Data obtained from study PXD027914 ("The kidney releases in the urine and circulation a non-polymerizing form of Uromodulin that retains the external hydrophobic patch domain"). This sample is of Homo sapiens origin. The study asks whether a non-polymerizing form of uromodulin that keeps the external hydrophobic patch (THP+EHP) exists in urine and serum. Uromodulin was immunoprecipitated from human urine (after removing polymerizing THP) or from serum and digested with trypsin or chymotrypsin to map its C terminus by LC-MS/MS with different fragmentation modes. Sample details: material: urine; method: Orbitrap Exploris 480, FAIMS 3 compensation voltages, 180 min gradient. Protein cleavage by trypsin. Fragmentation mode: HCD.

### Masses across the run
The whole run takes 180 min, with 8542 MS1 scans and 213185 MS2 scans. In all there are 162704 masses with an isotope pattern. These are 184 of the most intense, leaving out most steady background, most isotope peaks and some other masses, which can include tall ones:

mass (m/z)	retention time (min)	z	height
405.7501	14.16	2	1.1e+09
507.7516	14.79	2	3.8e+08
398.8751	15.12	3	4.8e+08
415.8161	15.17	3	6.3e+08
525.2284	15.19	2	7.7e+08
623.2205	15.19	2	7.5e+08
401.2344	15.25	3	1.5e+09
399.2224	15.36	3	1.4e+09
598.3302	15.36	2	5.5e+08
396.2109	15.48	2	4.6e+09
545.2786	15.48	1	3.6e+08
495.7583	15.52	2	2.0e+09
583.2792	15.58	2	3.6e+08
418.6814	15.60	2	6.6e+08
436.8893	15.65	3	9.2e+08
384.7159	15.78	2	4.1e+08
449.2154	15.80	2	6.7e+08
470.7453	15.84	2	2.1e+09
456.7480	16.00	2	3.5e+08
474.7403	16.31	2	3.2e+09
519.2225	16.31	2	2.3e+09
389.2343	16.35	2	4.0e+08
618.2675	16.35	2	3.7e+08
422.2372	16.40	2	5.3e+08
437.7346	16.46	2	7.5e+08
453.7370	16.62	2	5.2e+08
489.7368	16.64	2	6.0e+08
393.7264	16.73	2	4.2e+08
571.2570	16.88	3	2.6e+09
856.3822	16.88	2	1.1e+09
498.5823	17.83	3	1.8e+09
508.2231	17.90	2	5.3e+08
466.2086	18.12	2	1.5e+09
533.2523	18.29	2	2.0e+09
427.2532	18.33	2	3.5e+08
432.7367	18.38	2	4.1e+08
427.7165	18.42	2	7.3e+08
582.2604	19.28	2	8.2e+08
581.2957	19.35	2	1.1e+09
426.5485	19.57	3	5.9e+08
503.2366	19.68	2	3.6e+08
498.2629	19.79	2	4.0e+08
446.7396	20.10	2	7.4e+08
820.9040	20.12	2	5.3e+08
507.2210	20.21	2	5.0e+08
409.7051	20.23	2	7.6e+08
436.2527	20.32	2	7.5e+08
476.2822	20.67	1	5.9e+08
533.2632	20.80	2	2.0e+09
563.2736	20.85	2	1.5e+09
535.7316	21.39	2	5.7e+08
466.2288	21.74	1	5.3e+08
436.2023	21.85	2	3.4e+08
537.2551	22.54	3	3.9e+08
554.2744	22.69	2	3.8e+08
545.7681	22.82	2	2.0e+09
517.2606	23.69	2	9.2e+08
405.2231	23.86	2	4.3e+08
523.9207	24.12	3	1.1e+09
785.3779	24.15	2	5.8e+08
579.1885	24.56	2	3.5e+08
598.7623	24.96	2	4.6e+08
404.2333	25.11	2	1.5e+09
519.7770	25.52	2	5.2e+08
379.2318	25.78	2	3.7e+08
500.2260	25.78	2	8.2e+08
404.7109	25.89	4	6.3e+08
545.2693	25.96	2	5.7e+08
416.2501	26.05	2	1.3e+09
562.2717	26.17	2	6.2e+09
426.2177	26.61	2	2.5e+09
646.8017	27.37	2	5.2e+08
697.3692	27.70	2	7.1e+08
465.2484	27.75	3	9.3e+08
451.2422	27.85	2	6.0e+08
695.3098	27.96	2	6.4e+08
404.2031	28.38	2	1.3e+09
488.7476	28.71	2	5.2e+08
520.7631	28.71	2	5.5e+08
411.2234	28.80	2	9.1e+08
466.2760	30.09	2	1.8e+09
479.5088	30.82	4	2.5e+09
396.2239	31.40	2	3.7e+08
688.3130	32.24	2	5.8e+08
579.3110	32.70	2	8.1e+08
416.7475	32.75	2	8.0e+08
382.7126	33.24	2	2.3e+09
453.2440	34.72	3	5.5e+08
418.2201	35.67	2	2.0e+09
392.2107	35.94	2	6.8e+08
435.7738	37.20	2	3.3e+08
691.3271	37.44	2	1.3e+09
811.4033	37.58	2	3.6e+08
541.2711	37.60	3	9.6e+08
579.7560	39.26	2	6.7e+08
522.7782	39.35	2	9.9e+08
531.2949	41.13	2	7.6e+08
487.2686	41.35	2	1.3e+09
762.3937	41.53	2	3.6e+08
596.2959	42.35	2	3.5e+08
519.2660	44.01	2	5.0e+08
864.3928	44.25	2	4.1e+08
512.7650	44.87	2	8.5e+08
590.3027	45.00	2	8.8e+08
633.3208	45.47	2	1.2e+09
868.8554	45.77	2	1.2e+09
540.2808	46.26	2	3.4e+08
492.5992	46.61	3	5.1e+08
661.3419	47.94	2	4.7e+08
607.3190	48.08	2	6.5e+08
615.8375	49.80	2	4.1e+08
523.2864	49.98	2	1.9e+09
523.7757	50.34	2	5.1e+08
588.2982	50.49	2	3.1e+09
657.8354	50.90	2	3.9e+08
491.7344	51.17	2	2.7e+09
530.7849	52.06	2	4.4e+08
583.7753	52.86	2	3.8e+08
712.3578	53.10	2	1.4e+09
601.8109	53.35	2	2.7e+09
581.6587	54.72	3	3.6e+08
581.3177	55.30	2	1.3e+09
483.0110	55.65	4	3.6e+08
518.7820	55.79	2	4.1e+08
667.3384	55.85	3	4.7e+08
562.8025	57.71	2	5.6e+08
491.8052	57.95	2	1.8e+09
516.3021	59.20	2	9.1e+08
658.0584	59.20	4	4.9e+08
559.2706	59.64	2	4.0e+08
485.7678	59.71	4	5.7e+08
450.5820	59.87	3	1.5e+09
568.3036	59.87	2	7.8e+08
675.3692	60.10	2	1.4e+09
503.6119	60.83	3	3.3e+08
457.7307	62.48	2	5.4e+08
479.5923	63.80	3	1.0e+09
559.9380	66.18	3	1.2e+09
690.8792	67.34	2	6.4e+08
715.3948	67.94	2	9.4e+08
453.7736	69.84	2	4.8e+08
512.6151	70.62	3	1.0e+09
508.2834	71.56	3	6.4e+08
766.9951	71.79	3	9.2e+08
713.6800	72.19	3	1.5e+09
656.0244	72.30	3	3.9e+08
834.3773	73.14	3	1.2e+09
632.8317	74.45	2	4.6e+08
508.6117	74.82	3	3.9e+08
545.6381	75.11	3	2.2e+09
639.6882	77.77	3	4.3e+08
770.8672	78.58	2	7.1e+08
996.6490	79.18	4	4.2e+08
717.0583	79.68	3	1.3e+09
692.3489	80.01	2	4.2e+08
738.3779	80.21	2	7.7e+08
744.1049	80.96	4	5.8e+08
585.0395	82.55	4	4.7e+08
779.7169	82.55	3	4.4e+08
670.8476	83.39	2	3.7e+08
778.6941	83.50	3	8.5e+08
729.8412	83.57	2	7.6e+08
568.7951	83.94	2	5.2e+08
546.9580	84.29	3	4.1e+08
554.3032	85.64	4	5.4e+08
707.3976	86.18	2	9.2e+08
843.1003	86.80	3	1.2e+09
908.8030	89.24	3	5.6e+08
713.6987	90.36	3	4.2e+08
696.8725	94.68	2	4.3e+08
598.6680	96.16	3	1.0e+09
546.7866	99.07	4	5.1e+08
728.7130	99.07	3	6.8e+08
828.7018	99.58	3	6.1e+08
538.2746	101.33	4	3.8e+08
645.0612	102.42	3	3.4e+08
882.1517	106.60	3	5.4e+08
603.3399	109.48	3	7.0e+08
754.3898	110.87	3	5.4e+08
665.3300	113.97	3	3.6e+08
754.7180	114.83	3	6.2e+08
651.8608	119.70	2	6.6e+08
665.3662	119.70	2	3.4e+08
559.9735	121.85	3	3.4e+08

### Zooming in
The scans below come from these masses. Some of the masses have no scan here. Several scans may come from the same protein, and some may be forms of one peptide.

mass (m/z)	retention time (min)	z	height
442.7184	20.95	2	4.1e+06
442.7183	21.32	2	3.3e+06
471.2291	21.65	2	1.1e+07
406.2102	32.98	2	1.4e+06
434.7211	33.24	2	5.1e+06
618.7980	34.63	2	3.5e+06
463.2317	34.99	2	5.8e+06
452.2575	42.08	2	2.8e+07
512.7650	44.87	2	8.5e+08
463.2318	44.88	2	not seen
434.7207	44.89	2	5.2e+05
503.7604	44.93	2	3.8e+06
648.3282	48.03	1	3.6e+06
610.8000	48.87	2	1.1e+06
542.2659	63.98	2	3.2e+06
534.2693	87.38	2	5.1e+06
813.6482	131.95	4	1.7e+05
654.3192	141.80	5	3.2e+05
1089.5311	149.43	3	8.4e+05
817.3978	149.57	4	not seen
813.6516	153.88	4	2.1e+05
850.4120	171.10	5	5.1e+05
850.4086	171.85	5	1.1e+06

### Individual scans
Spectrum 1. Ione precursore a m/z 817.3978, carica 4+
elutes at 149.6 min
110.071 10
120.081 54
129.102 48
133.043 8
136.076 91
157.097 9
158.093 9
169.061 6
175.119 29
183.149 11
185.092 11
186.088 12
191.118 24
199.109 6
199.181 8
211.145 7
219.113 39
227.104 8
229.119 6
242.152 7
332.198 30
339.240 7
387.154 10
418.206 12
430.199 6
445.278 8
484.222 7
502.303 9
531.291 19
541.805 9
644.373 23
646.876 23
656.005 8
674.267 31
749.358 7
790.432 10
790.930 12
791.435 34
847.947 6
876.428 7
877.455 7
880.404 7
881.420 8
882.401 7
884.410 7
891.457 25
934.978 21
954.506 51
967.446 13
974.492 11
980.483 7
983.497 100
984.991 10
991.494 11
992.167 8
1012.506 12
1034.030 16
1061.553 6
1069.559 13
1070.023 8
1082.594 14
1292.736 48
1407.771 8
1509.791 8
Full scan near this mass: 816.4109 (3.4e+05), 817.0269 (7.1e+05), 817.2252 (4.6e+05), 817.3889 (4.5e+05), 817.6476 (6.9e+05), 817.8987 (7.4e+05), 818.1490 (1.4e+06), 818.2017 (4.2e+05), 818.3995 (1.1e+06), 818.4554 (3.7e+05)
Matched peaks:
mz,ion
175.119,y1 +R
418.206,y3 +QD
531.291,y4 +I
644.373,y5 +I
791.435,y6 +F
954.506,y7 +Y
1082.594,y8 +K
541.805,y8 2+
1292.736,y10 +PL
646.876,y10 2+
1407.771,y11 +D
790.432,y13 2+ +AT
219.113,b2 +FA
332.198,b3 +L
445.278,b4 +L
967.446,b8
158.093,y1-NH3
974.492,y17-NH3 2+
191.118,a2
157.097,internal-PS-CO
183.149,internal-PL-CO
185.092,internal-PS
186.088,internal-NA
199.109,internal-TP
211.145,internal-PL
242.152,internal-IQ
339.240,internal-PLK
502.303,internal-PLKY
120.081,F immonium
133.043,C(cam) immonium
136.076,Y immonium
790.930,y13 2+ iso1
Candidates:
  FALLM(+15.99)TNC(+57.02)YATPSSNATDPLKYFIIQDR 0.90
From: Uromodulin (UMOD, P07911)

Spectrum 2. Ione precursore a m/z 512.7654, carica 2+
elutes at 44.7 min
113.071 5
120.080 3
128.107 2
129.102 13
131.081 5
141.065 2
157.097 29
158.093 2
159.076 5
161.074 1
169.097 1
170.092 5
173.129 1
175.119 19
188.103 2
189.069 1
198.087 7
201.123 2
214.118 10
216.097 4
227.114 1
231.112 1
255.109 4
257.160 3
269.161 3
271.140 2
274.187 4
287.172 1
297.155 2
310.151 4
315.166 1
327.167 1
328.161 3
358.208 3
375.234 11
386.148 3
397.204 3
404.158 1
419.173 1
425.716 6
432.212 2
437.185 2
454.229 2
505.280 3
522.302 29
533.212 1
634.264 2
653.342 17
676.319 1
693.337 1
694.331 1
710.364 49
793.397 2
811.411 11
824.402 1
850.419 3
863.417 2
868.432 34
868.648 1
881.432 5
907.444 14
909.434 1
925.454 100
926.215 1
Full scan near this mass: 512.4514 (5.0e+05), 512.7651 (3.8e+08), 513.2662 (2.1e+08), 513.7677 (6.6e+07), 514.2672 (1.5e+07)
Matched peaks:
mz,ion
175.119,y1 +R
274.187,y2 +V
375.234,y3 +T
522.302,y4 +F
653.342,y5 +M
710.364,y6 +G
811.411,y7 +T
868.432,y8 +G
925.454,y9 +G
157.097,b2 +VG
214.118,b3 +G
315.166,b4 +T
850.419,b9
158.093,y1-NH3
257.160,y2-NH3
358.208,y3-NH3
505.280,y4-NH3
693.337,y6-NH3
793.397,y7-H2O
397.204,y7-H2O 2+
425.716,y8-H2O 2+
907.444,y9-H2O
454.229,y9-H2O 2+
297.155,b4-H2O
129.102,a2
287.172,a4
131.081,internal-GT-CO
141.065,internal-GT-H2O
159.076,internal-GT
161.074,internal-GM-CO
173.129,internal-TV-CO
189.069,internal-GM
198.087,internal-GGT-H2O
201.123,internal-TV
216.097,internal-GGT
437.185,internal-TGMF
120.080,F immonium
Candidates:
  VGGTGMFTVR 0.99
From: Uromodulin (UMOD, P07911)

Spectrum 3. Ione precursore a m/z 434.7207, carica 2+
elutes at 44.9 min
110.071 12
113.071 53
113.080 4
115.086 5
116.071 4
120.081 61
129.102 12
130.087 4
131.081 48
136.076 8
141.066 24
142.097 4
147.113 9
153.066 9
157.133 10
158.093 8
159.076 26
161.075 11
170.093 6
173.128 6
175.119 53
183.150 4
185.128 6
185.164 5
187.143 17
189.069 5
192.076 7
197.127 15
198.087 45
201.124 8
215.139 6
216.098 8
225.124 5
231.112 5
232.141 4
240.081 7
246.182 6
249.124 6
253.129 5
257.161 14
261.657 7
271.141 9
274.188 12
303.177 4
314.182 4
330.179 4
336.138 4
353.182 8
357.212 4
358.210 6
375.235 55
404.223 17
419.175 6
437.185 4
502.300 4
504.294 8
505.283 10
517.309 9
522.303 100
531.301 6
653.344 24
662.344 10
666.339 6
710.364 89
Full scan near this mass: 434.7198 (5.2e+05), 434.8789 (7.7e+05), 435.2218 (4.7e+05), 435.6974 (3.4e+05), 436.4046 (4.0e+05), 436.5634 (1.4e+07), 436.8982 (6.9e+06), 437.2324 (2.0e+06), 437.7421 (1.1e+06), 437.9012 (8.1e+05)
Against scan 2, this peptide measures about 156.09 Da lighter. Shared peaks include scan 2's y1, y2, y3, y4, y5 and y6. Shifted by that mass: scan 2's b4 to 159.076 (b2 here).
Matched peaks:
mz,ion
175.119,y1 +R
274.188,y2 +V
375.235,y3 +T
522.303,y4 +F
261.657,y4 2+
653.344,y5 +M
710.364,y6 +G
159.076,b2 +GT
216.098,b3 +G
158.093,y1-NH3
257.161,y2-NH3
358.210,y3-NH3
504.294,y4-H2O
505.283,y4-NH3
141.066,b2-H2O
198.087,b3-H2O
131.081,a2
161.075,internal-GM-CO
173.128,internal-TV-CO
189.069,internal-GM
201.124,internal-TV
231.112,internal-FT-H2O
249.124,internal-FT
336.138,internal-GMF
437.185,internal-TGMF
120.081,F immonium
Candidates:
  GTGMFTVR 0.99
From: Uromodulin (UMOD, P07911)

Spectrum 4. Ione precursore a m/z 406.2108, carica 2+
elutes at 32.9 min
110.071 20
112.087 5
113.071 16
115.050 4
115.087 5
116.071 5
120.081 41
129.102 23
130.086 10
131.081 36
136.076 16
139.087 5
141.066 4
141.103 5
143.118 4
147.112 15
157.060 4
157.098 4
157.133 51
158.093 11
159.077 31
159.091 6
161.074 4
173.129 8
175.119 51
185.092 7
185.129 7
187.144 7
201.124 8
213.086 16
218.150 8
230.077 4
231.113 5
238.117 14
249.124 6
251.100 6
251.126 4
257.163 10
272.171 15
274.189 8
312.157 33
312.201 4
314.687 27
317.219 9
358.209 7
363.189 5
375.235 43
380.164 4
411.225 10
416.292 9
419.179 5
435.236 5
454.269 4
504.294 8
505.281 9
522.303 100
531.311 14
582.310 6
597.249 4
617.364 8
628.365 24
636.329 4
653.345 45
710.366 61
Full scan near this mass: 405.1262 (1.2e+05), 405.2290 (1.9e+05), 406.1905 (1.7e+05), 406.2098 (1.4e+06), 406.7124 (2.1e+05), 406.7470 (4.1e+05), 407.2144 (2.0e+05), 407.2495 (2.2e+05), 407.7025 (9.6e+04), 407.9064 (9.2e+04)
Against scan 3, the neutral mass is about 57.02 Da lighter. Shared peaks include scan 3's y1, y2, y3, y4, y5 and y6. Shifted by that mass: that scan's b3 to 159.077 (b2 here).
Matched peaks:
mz,ion
175.119,y1 +R
274.189,y2 +V
375.235,y3 +T
522.303,y4 +F
653.345,y5 +M
710.366,y6 +G
159.077,b2 +TG
158.093,y1-NH3
257.163,y2-NH3
358.209,y3-NH3
504.294,y4-H2O
505.281,y4-NH3
141.066,b2-H2O
419.179,b4-H2O
131.081,a2
173.129,internal-TV-CO
201.124,internal-TV
231.113,internal-FT-H2O
249.124,internal-FT
380.164,internal-MFT
112.087,R-NH3 immonium
120.081,F immonium
Candidates:
  TGMFTVR 0.99
From: Uromodulin (UMOD, P07911)

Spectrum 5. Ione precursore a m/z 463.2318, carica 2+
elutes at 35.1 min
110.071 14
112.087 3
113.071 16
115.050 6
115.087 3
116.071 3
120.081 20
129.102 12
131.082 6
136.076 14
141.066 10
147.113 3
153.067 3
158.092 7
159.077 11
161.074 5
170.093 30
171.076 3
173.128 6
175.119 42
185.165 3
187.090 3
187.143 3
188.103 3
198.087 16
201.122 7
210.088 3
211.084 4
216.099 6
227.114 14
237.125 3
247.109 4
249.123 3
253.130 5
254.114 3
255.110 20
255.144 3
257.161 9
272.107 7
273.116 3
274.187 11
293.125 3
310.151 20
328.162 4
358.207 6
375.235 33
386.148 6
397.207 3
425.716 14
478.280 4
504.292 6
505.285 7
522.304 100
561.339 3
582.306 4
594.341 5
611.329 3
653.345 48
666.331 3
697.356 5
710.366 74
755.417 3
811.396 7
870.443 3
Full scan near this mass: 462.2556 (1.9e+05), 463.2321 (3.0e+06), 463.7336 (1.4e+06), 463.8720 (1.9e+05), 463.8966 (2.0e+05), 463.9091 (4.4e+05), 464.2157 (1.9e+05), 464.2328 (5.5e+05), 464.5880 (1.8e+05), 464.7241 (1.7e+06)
Relative to scan 3, the neutral mass is about 57.02 Da heavier. Shared peaks include that scan's y1, y2, y3, y4, y5 and y6. Shifted by that mass: scan 3's b2 to 216.099 (b3 here).
Matched peaks:
mz,ion
175.119,y1 +R
274.187,y2 +V
375.235,y3 +T
522.304,y4 +F
653.345,y5 +M
710.366,y6 +G
115.050,b2 +GG
216.099,b3 +T
158.092,y1-NH3
257.161,y2-NH3
358.207,y3-NH3
504.292,y4-H2O
397.207,y7-H2O 2+
425.716,y8-H2O 2+
198.087,b3-H2O
255.110,b4-H2O
386.148,b5-H2O
188.103,a3
131.082,internal-GT-CO
141.066,internal-GT-H2O
159.077,internal-GT
173.128,internal-TV-CO
201.122,internal-TV
249.123,internal-FT
112.087,R-NH3 immonium
120.081,F immonium
Candidates:
  GGTGMFTVR 0.99
From: Uromodulin (UMOD, P07911)

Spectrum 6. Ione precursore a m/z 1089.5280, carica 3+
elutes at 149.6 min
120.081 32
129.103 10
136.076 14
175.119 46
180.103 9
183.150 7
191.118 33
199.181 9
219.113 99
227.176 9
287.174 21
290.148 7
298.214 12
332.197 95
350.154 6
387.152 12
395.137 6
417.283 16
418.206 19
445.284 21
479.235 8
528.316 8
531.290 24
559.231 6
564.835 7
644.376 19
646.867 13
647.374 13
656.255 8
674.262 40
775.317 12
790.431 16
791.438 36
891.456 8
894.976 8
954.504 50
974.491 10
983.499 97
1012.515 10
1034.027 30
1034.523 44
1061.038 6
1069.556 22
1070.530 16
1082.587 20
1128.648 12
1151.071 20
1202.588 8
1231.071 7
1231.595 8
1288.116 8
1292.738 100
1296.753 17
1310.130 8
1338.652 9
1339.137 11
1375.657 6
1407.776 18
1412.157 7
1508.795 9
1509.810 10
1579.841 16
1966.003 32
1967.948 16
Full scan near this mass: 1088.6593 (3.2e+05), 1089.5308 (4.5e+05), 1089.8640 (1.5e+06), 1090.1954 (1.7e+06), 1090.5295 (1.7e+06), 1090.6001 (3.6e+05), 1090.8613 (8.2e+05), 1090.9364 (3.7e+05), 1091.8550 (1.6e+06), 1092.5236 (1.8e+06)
The same neutral mass as scan 1, at another charge and at about the same time. Recurring here: scan 1's y5, y6, y7, y8, y10, y10 2+, y11 and y13 2+.
Matched peaks:
mz,ion
175.119,y1 +R
290.148,y2 +D
418.206,y3 +Q
531.290,y4 +I
644.376,y5 +I
791.438,y6 +F
954.504,y7 +Y
1082.587,y8 +K
1292.738,y10 +PL
646.867,y10 2+
1407.776,y11 +D
1508.795,y12 +T
1579.841,y13 +A
790.431,y13 2+
219.113,b2 +FA
332.197,b3 +L
445.284,b4 +L
974.491,y17-NH3 2+
528.316,b5-CH4SO
191.118,a2
417.283,a4
199.181,internal-LL-CO
227.176,internal-LL
298.214,internal-ALL
395.137,internal-C(+57.02)YA
120.081,F immonium
136.076,Y immonium
647.374,y10 2+ iso1
1509.810,y12 iso1
Candidates:
  FALLM(+15.99)TNC(+57.02)YATPSSNATDPLKYFIIQDR 0.90
From: Uromodulin (UMOD, P07911)

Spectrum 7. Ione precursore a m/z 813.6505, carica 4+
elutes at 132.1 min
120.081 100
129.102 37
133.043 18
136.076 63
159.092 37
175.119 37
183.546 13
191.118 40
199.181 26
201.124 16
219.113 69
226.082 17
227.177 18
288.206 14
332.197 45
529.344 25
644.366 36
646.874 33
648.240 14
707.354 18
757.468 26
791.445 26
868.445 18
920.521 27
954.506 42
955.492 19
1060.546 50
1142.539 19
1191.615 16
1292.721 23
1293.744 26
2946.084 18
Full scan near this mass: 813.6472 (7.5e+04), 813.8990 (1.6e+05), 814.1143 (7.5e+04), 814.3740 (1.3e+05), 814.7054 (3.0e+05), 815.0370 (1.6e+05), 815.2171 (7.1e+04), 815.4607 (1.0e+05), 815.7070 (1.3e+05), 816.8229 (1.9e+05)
Matched peaks:
mz,ion
175.119,y1 +R
644.366,y5
791.445,y6 +F
954.506,y7 +Y
1292.721,y10 +PLK
646.874,y10 2+
219.113,b2 +FA
332.197,b3 +L
1060.546,y19-NH3 2+
191.118,a2
199.181,internal-LL-CO
227.177,internal-LL
120.081,F immonium
133.043,C(cam) immonium
136.076,Y immonium
Candidates:
  FALLMTN(+0.98)C(+57.02)YATPSSNATDPLKYFIIQDR 0.45
  FALLMTNC(+57.02)YATPSSN(+0.98)ATDPLKYFIIQDR 0.35
  FALLMTNC(+57.02)YATPSSNATDPLKYFIIQDR with an M+1 precursor 0.05
A deamidated peptide is hard to tell from a heavier isotope of the unmodified one.
From: Uromodulin (UMOD, P07911)

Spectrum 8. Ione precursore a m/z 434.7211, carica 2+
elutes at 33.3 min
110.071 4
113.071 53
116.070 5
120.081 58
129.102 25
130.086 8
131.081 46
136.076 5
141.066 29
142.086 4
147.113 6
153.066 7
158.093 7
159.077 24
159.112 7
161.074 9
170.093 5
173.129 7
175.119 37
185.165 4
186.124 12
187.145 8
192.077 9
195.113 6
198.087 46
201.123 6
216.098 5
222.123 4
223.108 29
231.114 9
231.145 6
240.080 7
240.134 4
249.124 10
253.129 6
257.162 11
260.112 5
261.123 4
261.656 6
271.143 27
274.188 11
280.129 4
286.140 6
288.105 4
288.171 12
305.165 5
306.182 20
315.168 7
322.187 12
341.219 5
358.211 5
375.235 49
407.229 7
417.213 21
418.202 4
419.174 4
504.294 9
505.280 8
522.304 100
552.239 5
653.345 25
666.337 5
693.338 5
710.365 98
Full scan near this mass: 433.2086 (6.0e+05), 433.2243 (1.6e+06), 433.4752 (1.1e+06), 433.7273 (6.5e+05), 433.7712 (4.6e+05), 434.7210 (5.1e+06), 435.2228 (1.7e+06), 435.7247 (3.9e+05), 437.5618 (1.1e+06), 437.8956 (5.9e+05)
Same precursor as scan 3, but 12 min earlier. Recurring here: that scan's b3, y1, y2, y3, y4, y4 2+, y5 and y6.
Matched peaks:
mz,ion
175.119,y1 +R
274.188,y2 +V
375.235,y3 +T
522.304,y4 +F
261.656,y4 2+
653.345,y5 +M
710.365,y6 +G
159.077,b2 +GT
216.098,b3 +G
158.093,y1-NH3
257.162,y2-NH3
358.211,y3-NH3
504.294,y4-H2O
505.280,y4-NH3
693.338,y6-NH3
141.066,b2-H2O
198.087,b3-H2O
131.081,a2
173.129,internal-TV-CO
201.123,internal-TV
231.114,internal-FT-H2O
249.124,internal-FT
120.081,F immonium
Candidates:
  GTGMFTVR 0.99
From: Uromodulin (UMOD, P07911)

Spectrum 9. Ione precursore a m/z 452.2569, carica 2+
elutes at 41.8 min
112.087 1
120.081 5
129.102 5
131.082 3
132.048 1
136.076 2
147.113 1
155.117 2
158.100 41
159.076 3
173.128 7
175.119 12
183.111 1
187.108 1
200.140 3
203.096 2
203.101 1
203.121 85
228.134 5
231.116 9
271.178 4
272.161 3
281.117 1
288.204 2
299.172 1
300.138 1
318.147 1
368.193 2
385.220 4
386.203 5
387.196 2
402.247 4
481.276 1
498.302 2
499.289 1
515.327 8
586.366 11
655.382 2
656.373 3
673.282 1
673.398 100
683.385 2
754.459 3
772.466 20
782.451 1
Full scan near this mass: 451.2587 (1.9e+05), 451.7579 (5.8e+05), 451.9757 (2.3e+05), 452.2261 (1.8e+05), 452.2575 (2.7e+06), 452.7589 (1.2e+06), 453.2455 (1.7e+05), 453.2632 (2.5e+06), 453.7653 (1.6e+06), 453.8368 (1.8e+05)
Matched peaks:
mz,ion
175.119,y1 +R
288.204,y2 +I
402.247,y3 +N
515.327,y4 +L
586.366,y5 +A
673.398,y6 +S
772.466,y7 +V
231.116,b2 +MV
318.147,b3 +S
271.178,y2-NH3
385.220,y3-NH3
498.302,y4-NH3
655.382,y6-H2O
656.373,y6-NH3
754.459,y7-H2O
300.138,b3-H2O
203.121,a2
131.082,internal-SA-CO
159.076,internal-SA
187.108,internal-VS
200.140,internal-LN-CO
228.134,internal-LN
272.161,internal-SAL
299.172,internal-ALN
386.203,internal-SALN
112.087,R-NH3 immonium
Candidates:
  MVSALNIR 0.99
From: Uromodulin (UMOD, P07911)

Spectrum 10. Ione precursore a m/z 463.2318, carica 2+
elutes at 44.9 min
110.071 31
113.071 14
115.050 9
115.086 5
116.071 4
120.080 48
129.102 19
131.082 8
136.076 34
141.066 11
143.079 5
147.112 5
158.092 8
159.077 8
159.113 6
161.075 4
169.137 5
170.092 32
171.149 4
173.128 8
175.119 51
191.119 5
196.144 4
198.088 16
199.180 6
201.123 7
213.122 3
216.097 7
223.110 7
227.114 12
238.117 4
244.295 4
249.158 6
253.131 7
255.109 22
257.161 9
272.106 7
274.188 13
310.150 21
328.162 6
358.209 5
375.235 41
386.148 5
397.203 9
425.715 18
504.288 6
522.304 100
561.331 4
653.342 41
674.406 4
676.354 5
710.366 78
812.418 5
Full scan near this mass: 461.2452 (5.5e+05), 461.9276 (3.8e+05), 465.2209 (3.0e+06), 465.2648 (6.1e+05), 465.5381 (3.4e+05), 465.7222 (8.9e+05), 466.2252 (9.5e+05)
The same precursor as scan 5, but 10 min later. Recurring here: that scan's b2, b3, y1, y2, y3, y4, y5 and y6.
Matched peaks:
mz,ion
175.119,y1 +R
274.188,y2 +V
375.235,y3 +T
522.304,y4 +F
653.342,y5 +M
710.366,y6 +G
115.050,b2 +GG
216.097,b3 +T
158.092,y1-NH3
257.161,y2-NH3
358.209,y3-NH3
504.288,y4-H2O
397.203,y7-H2O 2+
425.715,y8-H2O 2+
198.088,b3-H2O
255.109,b4-H2O
386.148,b5-H2O
131.082,internal-GT-CO
141.066,internal-GT-H2O
159.077,internal-GT
173.128,internal-TV-CO
201.123,internal-TV
120.080,F immonium
Candidates:
  GGTGMFTVR 0.99
From: Uromodulin (UMOD, P07911)

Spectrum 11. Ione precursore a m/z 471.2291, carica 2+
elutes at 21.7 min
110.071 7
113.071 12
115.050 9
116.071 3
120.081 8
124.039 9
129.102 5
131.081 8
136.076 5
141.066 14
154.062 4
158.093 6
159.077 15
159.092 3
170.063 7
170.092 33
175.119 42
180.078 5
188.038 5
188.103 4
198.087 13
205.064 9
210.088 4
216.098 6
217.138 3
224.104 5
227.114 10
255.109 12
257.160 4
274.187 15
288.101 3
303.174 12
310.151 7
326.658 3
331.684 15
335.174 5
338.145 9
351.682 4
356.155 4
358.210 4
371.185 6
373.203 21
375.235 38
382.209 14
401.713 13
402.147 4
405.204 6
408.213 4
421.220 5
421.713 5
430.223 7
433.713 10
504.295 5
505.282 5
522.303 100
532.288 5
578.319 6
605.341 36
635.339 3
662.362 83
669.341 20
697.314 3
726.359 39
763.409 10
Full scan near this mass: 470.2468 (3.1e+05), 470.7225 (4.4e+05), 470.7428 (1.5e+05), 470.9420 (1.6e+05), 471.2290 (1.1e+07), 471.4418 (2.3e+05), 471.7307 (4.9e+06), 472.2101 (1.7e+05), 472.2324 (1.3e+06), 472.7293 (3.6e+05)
Against scan 5, the neutral mass is about 15.99 Da heavier. The peaks in common include that scan's b2, b3, y1, y2, y3 and y4. Shifted by that mass: scan 5's y5 to 669.341, y6 to 726.359.
Matched peaks:
mz,ion
175.119,y1 +R
274.187,y2 +V
375.235,y3 +T
522.303,y4 +F
669.341,y5 +M(+15.99)
335.174,y5 2+
726.359,y6 +G
115.050,b2 +GG
216.098,b3 +T
158.093,y1-NH3
257.160,y2-NH3
358.210,y3-NH3
504.295,y4-H2O
605.341,y5-CH4SO
303.174,y5-CH4SO 2+
326.658,y5-NH3 2+
662.362,y6-CH4SO
763.409,y7-CH4SO
405.204,y7-H2O 2+
433.713,y8-H2O 2+
198.087,b3-H2O
255.109,b4-H2O
356.155,b5-CH4SO
402.147,b5-H2O
188.103,a3
131.081,internal-GT-CO
141.066,internal-GT-H2O
159.077,internal-GT
205.064,internal-GM(+15.99)
120.081,F immonium
Candidates:
  GGTGM(+15.99)FTVR 0.99
From: Uromodulin (UMOD, P07911)

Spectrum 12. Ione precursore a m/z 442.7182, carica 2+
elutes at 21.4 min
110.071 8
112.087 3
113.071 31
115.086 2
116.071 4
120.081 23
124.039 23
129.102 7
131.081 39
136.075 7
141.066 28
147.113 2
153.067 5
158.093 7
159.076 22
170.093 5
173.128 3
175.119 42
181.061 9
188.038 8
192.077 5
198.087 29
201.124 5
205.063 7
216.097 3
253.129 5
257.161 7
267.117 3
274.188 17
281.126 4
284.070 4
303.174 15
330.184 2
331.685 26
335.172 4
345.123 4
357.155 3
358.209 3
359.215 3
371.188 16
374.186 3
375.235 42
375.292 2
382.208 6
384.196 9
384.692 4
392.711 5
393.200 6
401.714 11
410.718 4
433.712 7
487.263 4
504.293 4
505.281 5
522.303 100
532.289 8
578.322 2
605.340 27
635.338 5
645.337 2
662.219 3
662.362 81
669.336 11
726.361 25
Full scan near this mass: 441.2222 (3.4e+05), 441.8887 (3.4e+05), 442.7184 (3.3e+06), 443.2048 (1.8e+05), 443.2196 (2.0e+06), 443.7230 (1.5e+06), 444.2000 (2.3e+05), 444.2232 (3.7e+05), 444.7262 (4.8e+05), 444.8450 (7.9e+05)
Compared with scan 8, the neutral mass is about 15.99 Da heavier. Recurring here: that scan's b2, b3, y1, y2, y3 and y4. Moved by the same mass: that scan's y5 to 669.336, y6 to 726.361.
Matched peaks:
mz,ion
175.119,y1 +R
274.188,y2 +V
375.235,y3 +T
522.303,y4 +F
669.336,y5 +M(+15.99)
335.172,y5 2+
726.361,y6 +G
159.076,b2 +GT
216.097,b3 +G
158.093,y1-NH3
257.161,y2-NH3
358.209,y3-NH3
504.293,y4-H2O
505.281,y4-NH3
605.340,y5-CH4SO
303.174,y5-CH4SO 2+
662.362,y6-CH4SO
141.066,b2-H2O
198.087,b3-H2O
345.123,b4-H2O
131.081,a2
410.718,precursor-CH4SO 2+
433.712,precursor-H2O 2+
173.128,internal-TV-CO
201.124,internal-TV
205.063,internal-GM(+15.99)
112.087,R-NH3 immonium
120.081,F immonium
Candidates:
  GTGM(+15.99)FTVR 0.99
From: Uromodulin (UMOD, P07911)

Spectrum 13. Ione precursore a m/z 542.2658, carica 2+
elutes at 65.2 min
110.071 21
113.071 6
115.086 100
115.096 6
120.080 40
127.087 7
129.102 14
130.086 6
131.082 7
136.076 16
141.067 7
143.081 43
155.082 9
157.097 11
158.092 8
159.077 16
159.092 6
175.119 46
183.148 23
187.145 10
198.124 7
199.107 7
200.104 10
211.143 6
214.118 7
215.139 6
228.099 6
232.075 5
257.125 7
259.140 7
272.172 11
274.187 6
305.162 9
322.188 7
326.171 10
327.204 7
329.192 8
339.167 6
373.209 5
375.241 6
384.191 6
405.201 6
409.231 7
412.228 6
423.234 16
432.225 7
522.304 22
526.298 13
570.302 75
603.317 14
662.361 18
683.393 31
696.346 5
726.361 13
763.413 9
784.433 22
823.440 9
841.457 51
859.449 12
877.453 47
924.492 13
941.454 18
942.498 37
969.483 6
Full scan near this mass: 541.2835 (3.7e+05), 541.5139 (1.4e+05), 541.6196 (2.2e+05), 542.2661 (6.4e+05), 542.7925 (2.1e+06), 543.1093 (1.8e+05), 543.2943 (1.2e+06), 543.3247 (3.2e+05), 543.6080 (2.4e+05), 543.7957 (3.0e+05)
Compared with scan 2, the neutral mass is about 59.00 Da heavier. The peaks in common include scan 2's y1, y2, y3 and y4.
Matched peaks:
mz,ion
175.119,y1 +R
274.187,y2 +V
375.241,y3 +T
522.304,y4 +F
726.361,y6 +GM(+15.99)
941.454,y9 +GGT
143.081,b1 +(+43.01)-V
200.104,b2 +G
257.125,b3 +G
158.092,y1-NH3
326.171,y5-H2O 2+
662.361,y6-CH4SO
763.413,y7-CH4SO
405.201,y7-H2O 2+
877.453,y9-CH4SO
115.086,a1
120.080,F immonium
Candidates:
  (+43.01)-VGGTGM(+15.99)FTVR 0.90
From: Uromodulin (UMOD, P07911)

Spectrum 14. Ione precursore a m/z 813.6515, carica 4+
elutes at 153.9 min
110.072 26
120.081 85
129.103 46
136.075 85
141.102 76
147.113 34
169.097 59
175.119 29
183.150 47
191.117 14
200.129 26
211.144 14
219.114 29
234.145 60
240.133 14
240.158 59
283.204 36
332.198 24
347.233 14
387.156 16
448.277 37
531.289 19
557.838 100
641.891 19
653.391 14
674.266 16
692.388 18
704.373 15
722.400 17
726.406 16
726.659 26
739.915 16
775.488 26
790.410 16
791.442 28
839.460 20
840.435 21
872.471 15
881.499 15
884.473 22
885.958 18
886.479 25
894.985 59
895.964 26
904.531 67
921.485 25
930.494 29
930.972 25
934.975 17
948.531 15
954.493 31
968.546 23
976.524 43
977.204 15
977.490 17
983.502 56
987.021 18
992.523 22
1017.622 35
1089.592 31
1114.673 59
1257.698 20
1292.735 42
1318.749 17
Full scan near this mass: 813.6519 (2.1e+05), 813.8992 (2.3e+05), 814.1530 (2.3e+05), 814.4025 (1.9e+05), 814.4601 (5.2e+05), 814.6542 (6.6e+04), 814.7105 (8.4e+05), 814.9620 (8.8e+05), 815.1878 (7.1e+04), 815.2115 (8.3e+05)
Against scan 1, the neutral mass is about 14.99 Da lighter. The peaks in common include scan 1's b2, b3, y1, y4, y6 and y10.
Matched peaks:
mz,ion
175.119,y1 +R
531.289,y4 +IQD
791.442,y6 +FI
1292.735,y10
934.975,y16 2+
983.502,y17 2+ +P
219.114,b2 +FA
332.198,b3 +L
191.117,a2
120.081,F immonium
136.075,Y immonium
Candidates:
  FALLMTNC(+57.02)YATPSSN(+0.98)ATDPLKYFIIQDR 0.90
From: Uromodulin (UMOD, P07911)

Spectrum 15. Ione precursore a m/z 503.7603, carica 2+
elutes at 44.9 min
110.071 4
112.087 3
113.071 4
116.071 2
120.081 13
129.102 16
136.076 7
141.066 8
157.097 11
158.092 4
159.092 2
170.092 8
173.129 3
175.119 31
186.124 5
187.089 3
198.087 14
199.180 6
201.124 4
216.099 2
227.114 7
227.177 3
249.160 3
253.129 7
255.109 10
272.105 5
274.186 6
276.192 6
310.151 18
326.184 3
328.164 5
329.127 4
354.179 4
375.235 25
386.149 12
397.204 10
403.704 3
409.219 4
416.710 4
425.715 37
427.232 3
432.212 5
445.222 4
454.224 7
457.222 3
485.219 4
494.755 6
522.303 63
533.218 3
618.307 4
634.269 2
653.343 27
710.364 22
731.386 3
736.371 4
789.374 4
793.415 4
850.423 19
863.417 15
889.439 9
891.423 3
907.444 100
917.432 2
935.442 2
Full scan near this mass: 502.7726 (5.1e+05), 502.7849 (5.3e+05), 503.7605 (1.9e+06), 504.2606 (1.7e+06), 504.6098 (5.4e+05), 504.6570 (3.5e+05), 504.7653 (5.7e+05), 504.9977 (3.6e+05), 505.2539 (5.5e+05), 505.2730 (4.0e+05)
Against scan 2, this peptide measures about 18.01 Da lighter. The peaks in common include scan 2's b2, y1, y2, y3, y4, y5 and y6. Moved by the same mass: scan 2's y8 to 850.423, y9 to 907.444.
Matched peaks:
mz,ion
175.119,y1 +R
274.186,y2 +V
375.235,y3 +T
522.303,y4 +F
653.343,y5 +M
710.364,y6 +G
397.204,y7 2+ +T(-18.01)
850.423,y8 +G
425.715,y8 2+
907.444,y9 +G
454.224,y9 2+
157.097,b2 +VG
354.179,b5 +GT(-18.01)G
485.219,b6 +M
158.092,y1-NH3
416.710,y8-H2O 2+
889.439,y9-H2O
445.222,y9-H2O 2+
129.102,a2
186.124,a3
326.184,a5
457.222,a6
494.755,precursor-H2O 2+
113.071,internal-GT(-18.01)-CO
141.066,internal-GT(-18.01)
173.129,internal-TV-CO
198.087,internal-GGT(-18.01)
201.124,internal-TV
255.109,internal-GGT(-18.01)G
272.105,internal-T(-18.01)GM
329.127,internal-GT(-18.01)GM
112.087,R-NH3 immonium
120.081,F immonium
Candidates:
  VGGT(-18.01)GMFTVR 0.90
From: Uromodulin (UMOD, P07911)

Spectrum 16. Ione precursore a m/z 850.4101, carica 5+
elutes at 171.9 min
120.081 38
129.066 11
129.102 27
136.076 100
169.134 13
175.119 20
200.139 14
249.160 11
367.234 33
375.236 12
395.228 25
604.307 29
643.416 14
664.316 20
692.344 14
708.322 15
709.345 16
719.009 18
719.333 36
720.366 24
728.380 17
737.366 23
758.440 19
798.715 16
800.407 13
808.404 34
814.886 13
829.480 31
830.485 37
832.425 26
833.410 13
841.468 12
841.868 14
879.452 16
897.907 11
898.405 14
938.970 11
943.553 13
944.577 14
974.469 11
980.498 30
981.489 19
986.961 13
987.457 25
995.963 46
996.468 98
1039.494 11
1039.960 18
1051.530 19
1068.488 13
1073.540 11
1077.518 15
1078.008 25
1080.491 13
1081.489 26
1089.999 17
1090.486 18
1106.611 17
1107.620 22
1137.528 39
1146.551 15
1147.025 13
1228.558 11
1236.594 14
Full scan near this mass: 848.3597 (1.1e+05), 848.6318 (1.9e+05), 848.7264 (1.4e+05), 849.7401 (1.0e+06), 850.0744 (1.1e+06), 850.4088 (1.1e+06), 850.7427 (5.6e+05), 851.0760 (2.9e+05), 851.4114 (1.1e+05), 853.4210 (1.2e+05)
Matched peaks:
mz,ion
175.119,y1 +R
375.236,y3 +LS
604.307,y6 +GGD
719.333,y7 +D
832.425,y8 +L
1080.491,y10 +TM(+15.99)
1137.528,y11 +G
1236.594,y12 +V
692.344,b6
1039.494,b9 +PSY
120.081,F immonium
136.076,Y immonium
Candidates:
  MALFQTPSYTQPYQGSSVTLSTEAFLYVGTM(+15.99)LDGGDLSR 0.90
From: Uromodulin (UMOD, P07911)
Another precursor seems to contribute: LC(+57.02)YVALDFEQEMATAASSSSLEK, charge 3, m/z 850.73; its peaks: y7 737.366, y8 808.404, y10 980.498, y11 1051.530

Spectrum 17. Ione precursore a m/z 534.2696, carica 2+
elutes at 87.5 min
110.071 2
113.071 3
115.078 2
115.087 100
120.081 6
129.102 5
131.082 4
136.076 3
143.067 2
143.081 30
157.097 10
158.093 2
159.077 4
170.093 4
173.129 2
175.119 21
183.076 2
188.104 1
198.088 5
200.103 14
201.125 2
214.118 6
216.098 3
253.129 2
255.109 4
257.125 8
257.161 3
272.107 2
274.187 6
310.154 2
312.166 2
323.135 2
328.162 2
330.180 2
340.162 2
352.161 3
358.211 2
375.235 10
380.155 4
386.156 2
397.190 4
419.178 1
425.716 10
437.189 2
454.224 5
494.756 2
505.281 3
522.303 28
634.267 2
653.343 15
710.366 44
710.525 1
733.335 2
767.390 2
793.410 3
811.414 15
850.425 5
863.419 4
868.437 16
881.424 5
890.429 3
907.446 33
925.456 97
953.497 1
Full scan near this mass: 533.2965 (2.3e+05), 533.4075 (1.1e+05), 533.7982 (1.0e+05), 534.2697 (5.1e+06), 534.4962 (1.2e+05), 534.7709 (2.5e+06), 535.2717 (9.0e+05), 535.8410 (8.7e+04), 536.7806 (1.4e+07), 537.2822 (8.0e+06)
Against scan 13, this peptide measures about 15.99 Da lighter. Shared peaks include scan 13's b1, b2, b3, y1, y2, y3 and y4. Moved by the same mass: that scan's y6 to 710.366, y9 to 925.456.
Matched peaks:
mz,ion
175.119,y1 +R
274.187,y2 +V
375.235,y3 +T
522.303,y4 +F
653.343,y5 +M
710.366,y6 +G
811.414,y7 +T
868.437,y8 +G
925.456,y9 +G
143.081,b1 +(+43.01)-V
200.103,b2 +G
257.125,b3 +G
158.093,y1-NH3
257.161,y2-NH3
358.211,y3-NH3
505.281,y4-NH3
793.410,y7-H2O
850.425,y8-H2O
425.716,y8-H2O 2+
907.446,y9-H2O
454.224,y9-H2O 2+
340.162,b4-H2O
115.087,a1
131.082,internal-GT-CO
159.077,internal-GT
173.129,internal-TV-CO
198.088,internal-GGT-H2O
201.125,internal-TV
216.098,internal-GGT
437.189,internal-TGMF
120.081,F immonium
Candidates:
  (+43.01)-VGGTGMFTVR 0.80
From: Uromodulin (UMOD, P07911), if the peptide is right

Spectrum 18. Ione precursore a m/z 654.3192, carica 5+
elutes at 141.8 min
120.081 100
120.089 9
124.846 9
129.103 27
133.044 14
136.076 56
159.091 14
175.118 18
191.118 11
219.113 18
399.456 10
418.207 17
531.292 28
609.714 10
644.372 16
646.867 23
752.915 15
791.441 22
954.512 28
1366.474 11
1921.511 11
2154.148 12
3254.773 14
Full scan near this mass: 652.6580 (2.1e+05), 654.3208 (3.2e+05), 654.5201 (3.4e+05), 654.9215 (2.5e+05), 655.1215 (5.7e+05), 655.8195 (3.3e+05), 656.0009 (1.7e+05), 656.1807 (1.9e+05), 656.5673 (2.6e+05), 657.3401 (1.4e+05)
Matched peaks:
mz,ion
175.118,y1 +R
418.207,y3 +QD
531.292,y4 +I
644.372,y5 +I
791.441,y6 +F
954.512,y7 +Y
646.867,y10 2+ +PLK
219.113,b2 +FA
191.118,a2
120.081,F immonium
133.044,C(cam) immonium
136.076,Y immonium
Candidates:
  FALLM(+15.99)TN(+0.98)C(+57.02)YATPSSNATDPLKYFIIQDR 0.45
  FALLM(+15.99)TNC(+57.02)YATPSSN(+0.98)ATDPLKYFIIQDR 0.45
From: Uromodulin (UMOD, P07911)

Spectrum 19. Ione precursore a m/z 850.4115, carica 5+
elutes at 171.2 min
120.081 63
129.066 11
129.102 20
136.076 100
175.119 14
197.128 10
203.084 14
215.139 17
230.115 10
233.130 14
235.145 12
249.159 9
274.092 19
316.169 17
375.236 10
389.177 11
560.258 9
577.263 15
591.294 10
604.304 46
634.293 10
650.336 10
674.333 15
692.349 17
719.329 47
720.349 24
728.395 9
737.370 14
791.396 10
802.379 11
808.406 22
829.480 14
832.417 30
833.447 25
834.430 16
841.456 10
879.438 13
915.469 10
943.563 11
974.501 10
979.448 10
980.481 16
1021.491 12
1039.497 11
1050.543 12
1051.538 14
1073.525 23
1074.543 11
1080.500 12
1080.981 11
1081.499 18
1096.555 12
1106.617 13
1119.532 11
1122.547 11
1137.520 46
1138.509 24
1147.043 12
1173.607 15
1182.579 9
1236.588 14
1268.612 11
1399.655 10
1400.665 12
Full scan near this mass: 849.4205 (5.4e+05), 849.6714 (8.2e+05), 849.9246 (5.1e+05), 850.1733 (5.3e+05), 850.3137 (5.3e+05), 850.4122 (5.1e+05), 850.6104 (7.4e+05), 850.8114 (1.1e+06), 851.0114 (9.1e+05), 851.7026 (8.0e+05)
The same precursor as scan 16. Recurring here: that scan's y1, y3, y6, y7, y8, y10, y11 and y12.
Matched peaks:
mz,ion
175.119,y1 +R
375.236,y3 +LS
604.304,y6 +GGD
719.329,y7 +D
832.417,y8 +L
979.448,y9 +M(+15.99)
1080.500,y10 +T
1137.520,y11 +G
1236.588,y12 +V
1399.655,y13 +Y
203.084,b2 +MA
316.169,b3 +L
591.294,b5 +FQ
692.349,b6 +T
1039.497,b9 +PSY
1268.612,b11 +TQ
1073.525,y11-CH4SO
560.258,y11-H2O 2+
674.333,b6-H2O
1021.491,b9-H2O
197.128,internal-TL-H2O
215.139,internal-TL
230.115,internal-QT
577.263,internal-PSYTQ
120.081,F immonium
136.076,Y immonium
1400.665,y13 iso1
Candidates:
  MALFQTPSYTQPYQGSSVTLSTEAFLYVGTM(+15.99)LDGGDLSR 0.90
From: Uromodulin (UMOD, P07911)

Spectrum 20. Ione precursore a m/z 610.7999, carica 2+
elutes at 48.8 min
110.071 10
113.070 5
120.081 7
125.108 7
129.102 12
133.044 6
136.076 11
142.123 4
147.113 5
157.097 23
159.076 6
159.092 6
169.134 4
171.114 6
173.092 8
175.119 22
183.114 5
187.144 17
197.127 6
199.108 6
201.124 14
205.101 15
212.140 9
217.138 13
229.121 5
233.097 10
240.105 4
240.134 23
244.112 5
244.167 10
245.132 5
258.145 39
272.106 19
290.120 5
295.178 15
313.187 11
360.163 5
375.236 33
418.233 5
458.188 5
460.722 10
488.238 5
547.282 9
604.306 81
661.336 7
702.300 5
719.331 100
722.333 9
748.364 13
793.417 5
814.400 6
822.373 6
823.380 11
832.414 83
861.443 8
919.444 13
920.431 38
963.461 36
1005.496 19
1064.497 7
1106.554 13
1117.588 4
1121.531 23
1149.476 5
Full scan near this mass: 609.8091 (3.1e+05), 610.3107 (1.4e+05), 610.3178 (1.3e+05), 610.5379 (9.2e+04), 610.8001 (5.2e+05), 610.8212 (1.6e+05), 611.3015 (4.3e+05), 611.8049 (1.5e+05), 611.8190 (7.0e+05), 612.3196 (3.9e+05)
Compared with scan 16, this peptide measures about 3027.43 Da lighter. Shared peaks include that scan's y1, y3, y6, y7 and y8.
Matched peaks:
mz,ion
175.119,y1 +R
375.236,y3 +LS
547.282,y5 +GD
604.306,y6 +G
719.331,y7 +D
360.163,y7 2+
832.414,y8 +L
963.461,y9 +M
1064.497,y10 +T
1121.531,y11 +G
157.097,b2 +VG
258.145,b3 +T
702.300,y7-NH3
814.400,y8-H2O
240.134,b3-H2O
129.102,a2
159.076,internal-GT
183.114,internal-LS-H2O
201.124,internal-LS
205.101,internal-TM-CO
217.138,internal-ML-CO
233.097,internal-TM
245.132,internal-ML
Candidates:
  VGTMLDGGDLSR 0.99
From: Uromodulin (UMOD, P07911)

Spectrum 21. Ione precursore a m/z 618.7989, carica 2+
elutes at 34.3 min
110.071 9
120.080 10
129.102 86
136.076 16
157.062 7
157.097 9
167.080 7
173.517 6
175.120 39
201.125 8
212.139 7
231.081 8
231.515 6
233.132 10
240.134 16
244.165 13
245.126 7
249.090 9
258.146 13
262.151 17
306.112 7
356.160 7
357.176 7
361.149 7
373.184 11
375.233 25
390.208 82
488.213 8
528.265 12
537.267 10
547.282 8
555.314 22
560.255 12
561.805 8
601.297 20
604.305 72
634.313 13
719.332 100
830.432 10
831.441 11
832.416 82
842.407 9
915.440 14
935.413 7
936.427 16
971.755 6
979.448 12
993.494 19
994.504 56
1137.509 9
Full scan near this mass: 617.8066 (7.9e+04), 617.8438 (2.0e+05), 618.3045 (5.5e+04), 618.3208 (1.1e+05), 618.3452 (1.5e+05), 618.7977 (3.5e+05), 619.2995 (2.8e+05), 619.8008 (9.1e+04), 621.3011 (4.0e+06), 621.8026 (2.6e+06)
Against scan 20, the neutral mass is about 16.00 Da heavier. Recurring here: that scan's b2, b3, y1, y3, y5, y6, y7 and y8. Shifted by that mass: scan 20's y9 to 979.448, y11 to 1137.509.
Matched peaks:
mz,ion
175.120,y1 +R
262.151,y2 +S
375.233,y3 +L
547.282,y5 +GD
604.305,y6 +G
719.332,y7 +D
832.416,y8 +L
979.448,y9 +M(+15.99)
1137.509,y11 +GT
157.097,b2 +VG
258.146,b3 +T
245.126,y2-NH3
560.255,y11-H2O 2+
240.134,b3-H2O
129.102,a2
201.125,internal-LS
231.081,internal-TM(+15.99)-H2O
249.090,internal-TM(+15.99)
306.112,internal-GTM(+15.99)
Candidates:
  VGTM(+15.99)LDGGDLSR 0.99
From: Uromodulin (UMOD, P07911)

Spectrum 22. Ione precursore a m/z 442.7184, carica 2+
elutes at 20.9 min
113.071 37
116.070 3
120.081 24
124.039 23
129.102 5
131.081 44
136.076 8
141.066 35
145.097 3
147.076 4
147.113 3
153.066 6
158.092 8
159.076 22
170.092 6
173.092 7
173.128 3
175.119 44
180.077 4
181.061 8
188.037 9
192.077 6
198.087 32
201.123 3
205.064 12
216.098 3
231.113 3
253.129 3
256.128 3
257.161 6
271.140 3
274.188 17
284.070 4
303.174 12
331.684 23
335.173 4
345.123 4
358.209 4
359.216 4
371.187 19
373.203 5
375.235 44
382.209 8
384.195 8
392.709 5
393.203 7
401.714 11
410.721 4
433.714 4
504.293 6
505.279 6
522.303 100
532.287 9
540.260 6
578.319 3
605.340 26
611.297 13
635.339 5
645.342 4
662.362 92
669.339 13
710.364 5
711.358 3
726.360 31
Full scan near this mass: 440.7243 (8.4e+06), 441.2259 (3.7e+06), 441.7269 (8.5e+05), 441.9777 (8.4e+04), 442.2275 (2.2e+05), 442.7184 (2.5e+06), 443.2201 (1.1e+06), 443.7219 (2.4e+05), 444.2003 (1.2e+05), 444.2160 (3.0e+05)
The same precursor as scan 12. Recurring here: that scan's b3, y1, y2, y3, y4, y5, y5 2+ and y6.
Matched peaks:
mz,ion
175.119,y1 +R
274.188,y2 +V
375.235,y3 +T
522.303,y4 +F
669.339,y5 +M(+15.99)
335.173,y5 2+
726.360,y6 +G
159.076,b2 +GT
216.098,b3 +G
158.092,y1-NH3
257.161,y2-NH3
358.209,y3-NH3
504.293,y4-H2O
505.279,y4-NH3
605.340,y5-CH4SO
303.174,y5-CH4SO 2+
662.362,y6-CH4SO
141.066,b2-H2O
198.087,b3-H2O
345.123,b4-H2O
131.081,a2
410.721,precursor-CH4SO 2+
433.714,precursor-H2O 2+
173.128,internal-TV-CO
201.123,internal-TV
205.064,internal-GM(+15.99)
120.081,F immonium
Candidates:
  GTGM(+15.99)FTVR 0.99
From: Uromodulin (UMOD, P07911)

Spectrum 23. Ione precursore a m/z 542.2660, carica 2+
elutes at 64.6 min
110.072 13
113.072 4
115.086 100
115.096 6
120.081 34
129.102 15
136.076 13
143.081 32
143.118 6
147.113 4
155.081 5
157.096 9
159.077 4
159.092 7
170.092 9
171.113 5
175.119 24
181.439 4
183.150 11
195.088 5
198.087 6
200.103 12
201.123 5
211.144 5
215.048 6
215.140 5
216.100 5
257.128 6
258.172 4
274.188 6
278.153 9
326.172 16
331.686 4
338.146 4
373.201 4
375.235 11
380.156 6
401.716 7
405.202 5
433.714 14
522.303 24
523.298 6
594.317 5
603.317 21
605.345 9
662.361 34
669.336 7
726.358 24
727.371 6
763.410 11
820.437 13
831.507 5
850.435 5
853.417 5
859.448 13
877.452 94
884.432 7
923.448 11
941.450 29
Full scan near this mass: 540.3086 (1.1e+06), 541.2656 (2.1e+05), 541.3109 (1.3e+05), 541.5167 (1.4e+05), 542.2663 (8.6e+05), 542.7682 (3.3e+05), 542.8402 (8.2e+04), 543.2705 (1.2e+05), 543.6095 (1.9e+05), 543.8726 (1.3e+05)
The same precursor as scan 13. Recurring here: that scan's b2, b3, y1, y2, y3, y4, y6 and y9.
Matched peaks:
mz,ion
175.119,y1 +R
274.188,y2 +V
375.235,y3 +T
522.303,y4 +F
669.336,y5 +M(+15.99)
726.358,y6 +G
884.432,y8 +GT
941.450,y9 +G
143.081,b1 +(+43.01)-V
200.103,b2 +G
257.128,b3 +G
326.172,y5-H2O 2+
662.361,y6-CH4SO
763.410,y7-CH4SO
405.202,y7-H2O 2+
433.714,y8-H2O 2+
877.452,y9-CH4SO
923.448,y9-H2O
115.086,a1
159.077,internal-GT
201.123,internal-TV
120.081,F immonium
Candidates:
  (+43.01)-VGGTGM(+15.99)FTVR 0.85
From: Uromodulin (UMOD, P07911)

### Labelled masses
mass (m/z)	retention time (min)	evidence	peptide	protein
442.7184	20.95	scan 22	GTGM(+15.99)FTVR	UMOD
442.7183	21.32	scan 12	GTGM(+15.99)FTVR	UMOD
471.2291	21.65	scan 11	GGTGM(+15.99)FTVR	UMOD
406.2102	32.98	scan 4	TGMFTVR	UMOD
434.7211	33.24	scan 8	GTGMFTVR	UMOD
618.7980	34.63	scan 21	VGTM(+15.99)LDGGDLSR	UMOD
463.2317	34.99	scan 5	GGTGMFTVR	UMOD
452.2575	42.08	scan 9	MVSALNIR	UMOD
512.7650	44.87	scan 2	VGGTGMFTVR	UMOD
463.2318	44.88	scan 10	GGTGMFTVR	UMOD
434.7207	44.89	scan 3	GTGMFTVR	UMOD
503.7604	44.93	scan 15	VGGT(-18.01)GMFTVR	UMOD
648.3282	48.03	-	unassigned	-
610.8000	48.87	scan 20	VGTMLDGGDLSR	UMOD
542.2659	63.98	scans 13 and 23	(+43.01)-VGGTGM(+15.99)FTVR	UMOD
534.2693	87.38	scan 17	(+43.01)-VGGTGMFTVR (uncertain)	UMOD, if the peptide is right
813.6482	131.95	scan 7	FALLMTN(+0.98)C(+57.02)YATPSSNATDPLKYFIIQDR (uncertain)	UMOD
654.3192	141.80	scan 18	FALLM(+15.99)TN(+0.98)C(+57.02)YATPSSNATDPLKYFIIQDR (uncertain)	UMOD
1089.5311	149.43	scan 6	FALLM(+15.99)TNC(+57.02)YATPSSNATDPLKYFIIQDR	UMOD
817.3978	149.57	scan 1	FALLM(+15.99)TNC(+57.02)YATPSSNATDPLKYFIIQDR	UMOD
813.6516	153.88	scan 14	FALLMTNC(+57.02)YATPSSN(+0.98)ATDPLKYFIIQDR	UMOD
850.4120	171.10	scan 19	MALFQTPSYTQPYQGSSVTLSTEAFLYVGTM(+15.99)LDGGDLSR	UMOD
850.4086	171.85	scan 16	MALFQTPSYTQPYQGSSVTLSTEAFLYVGTM(+15.99)LDGGDLSR	UMOD

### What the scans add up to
- Scans 1, 2, 3, 4, 5, 6, 7, 8, 9, 10, 11, 12, 13, 14, 15, 16, 18, 19, 20, 21, 22 and 23: 8 peptides of Uromodulin (UMOD, P07911). These scans cover residues 442-526 of its 640 residues. Scan 17 may belong here too.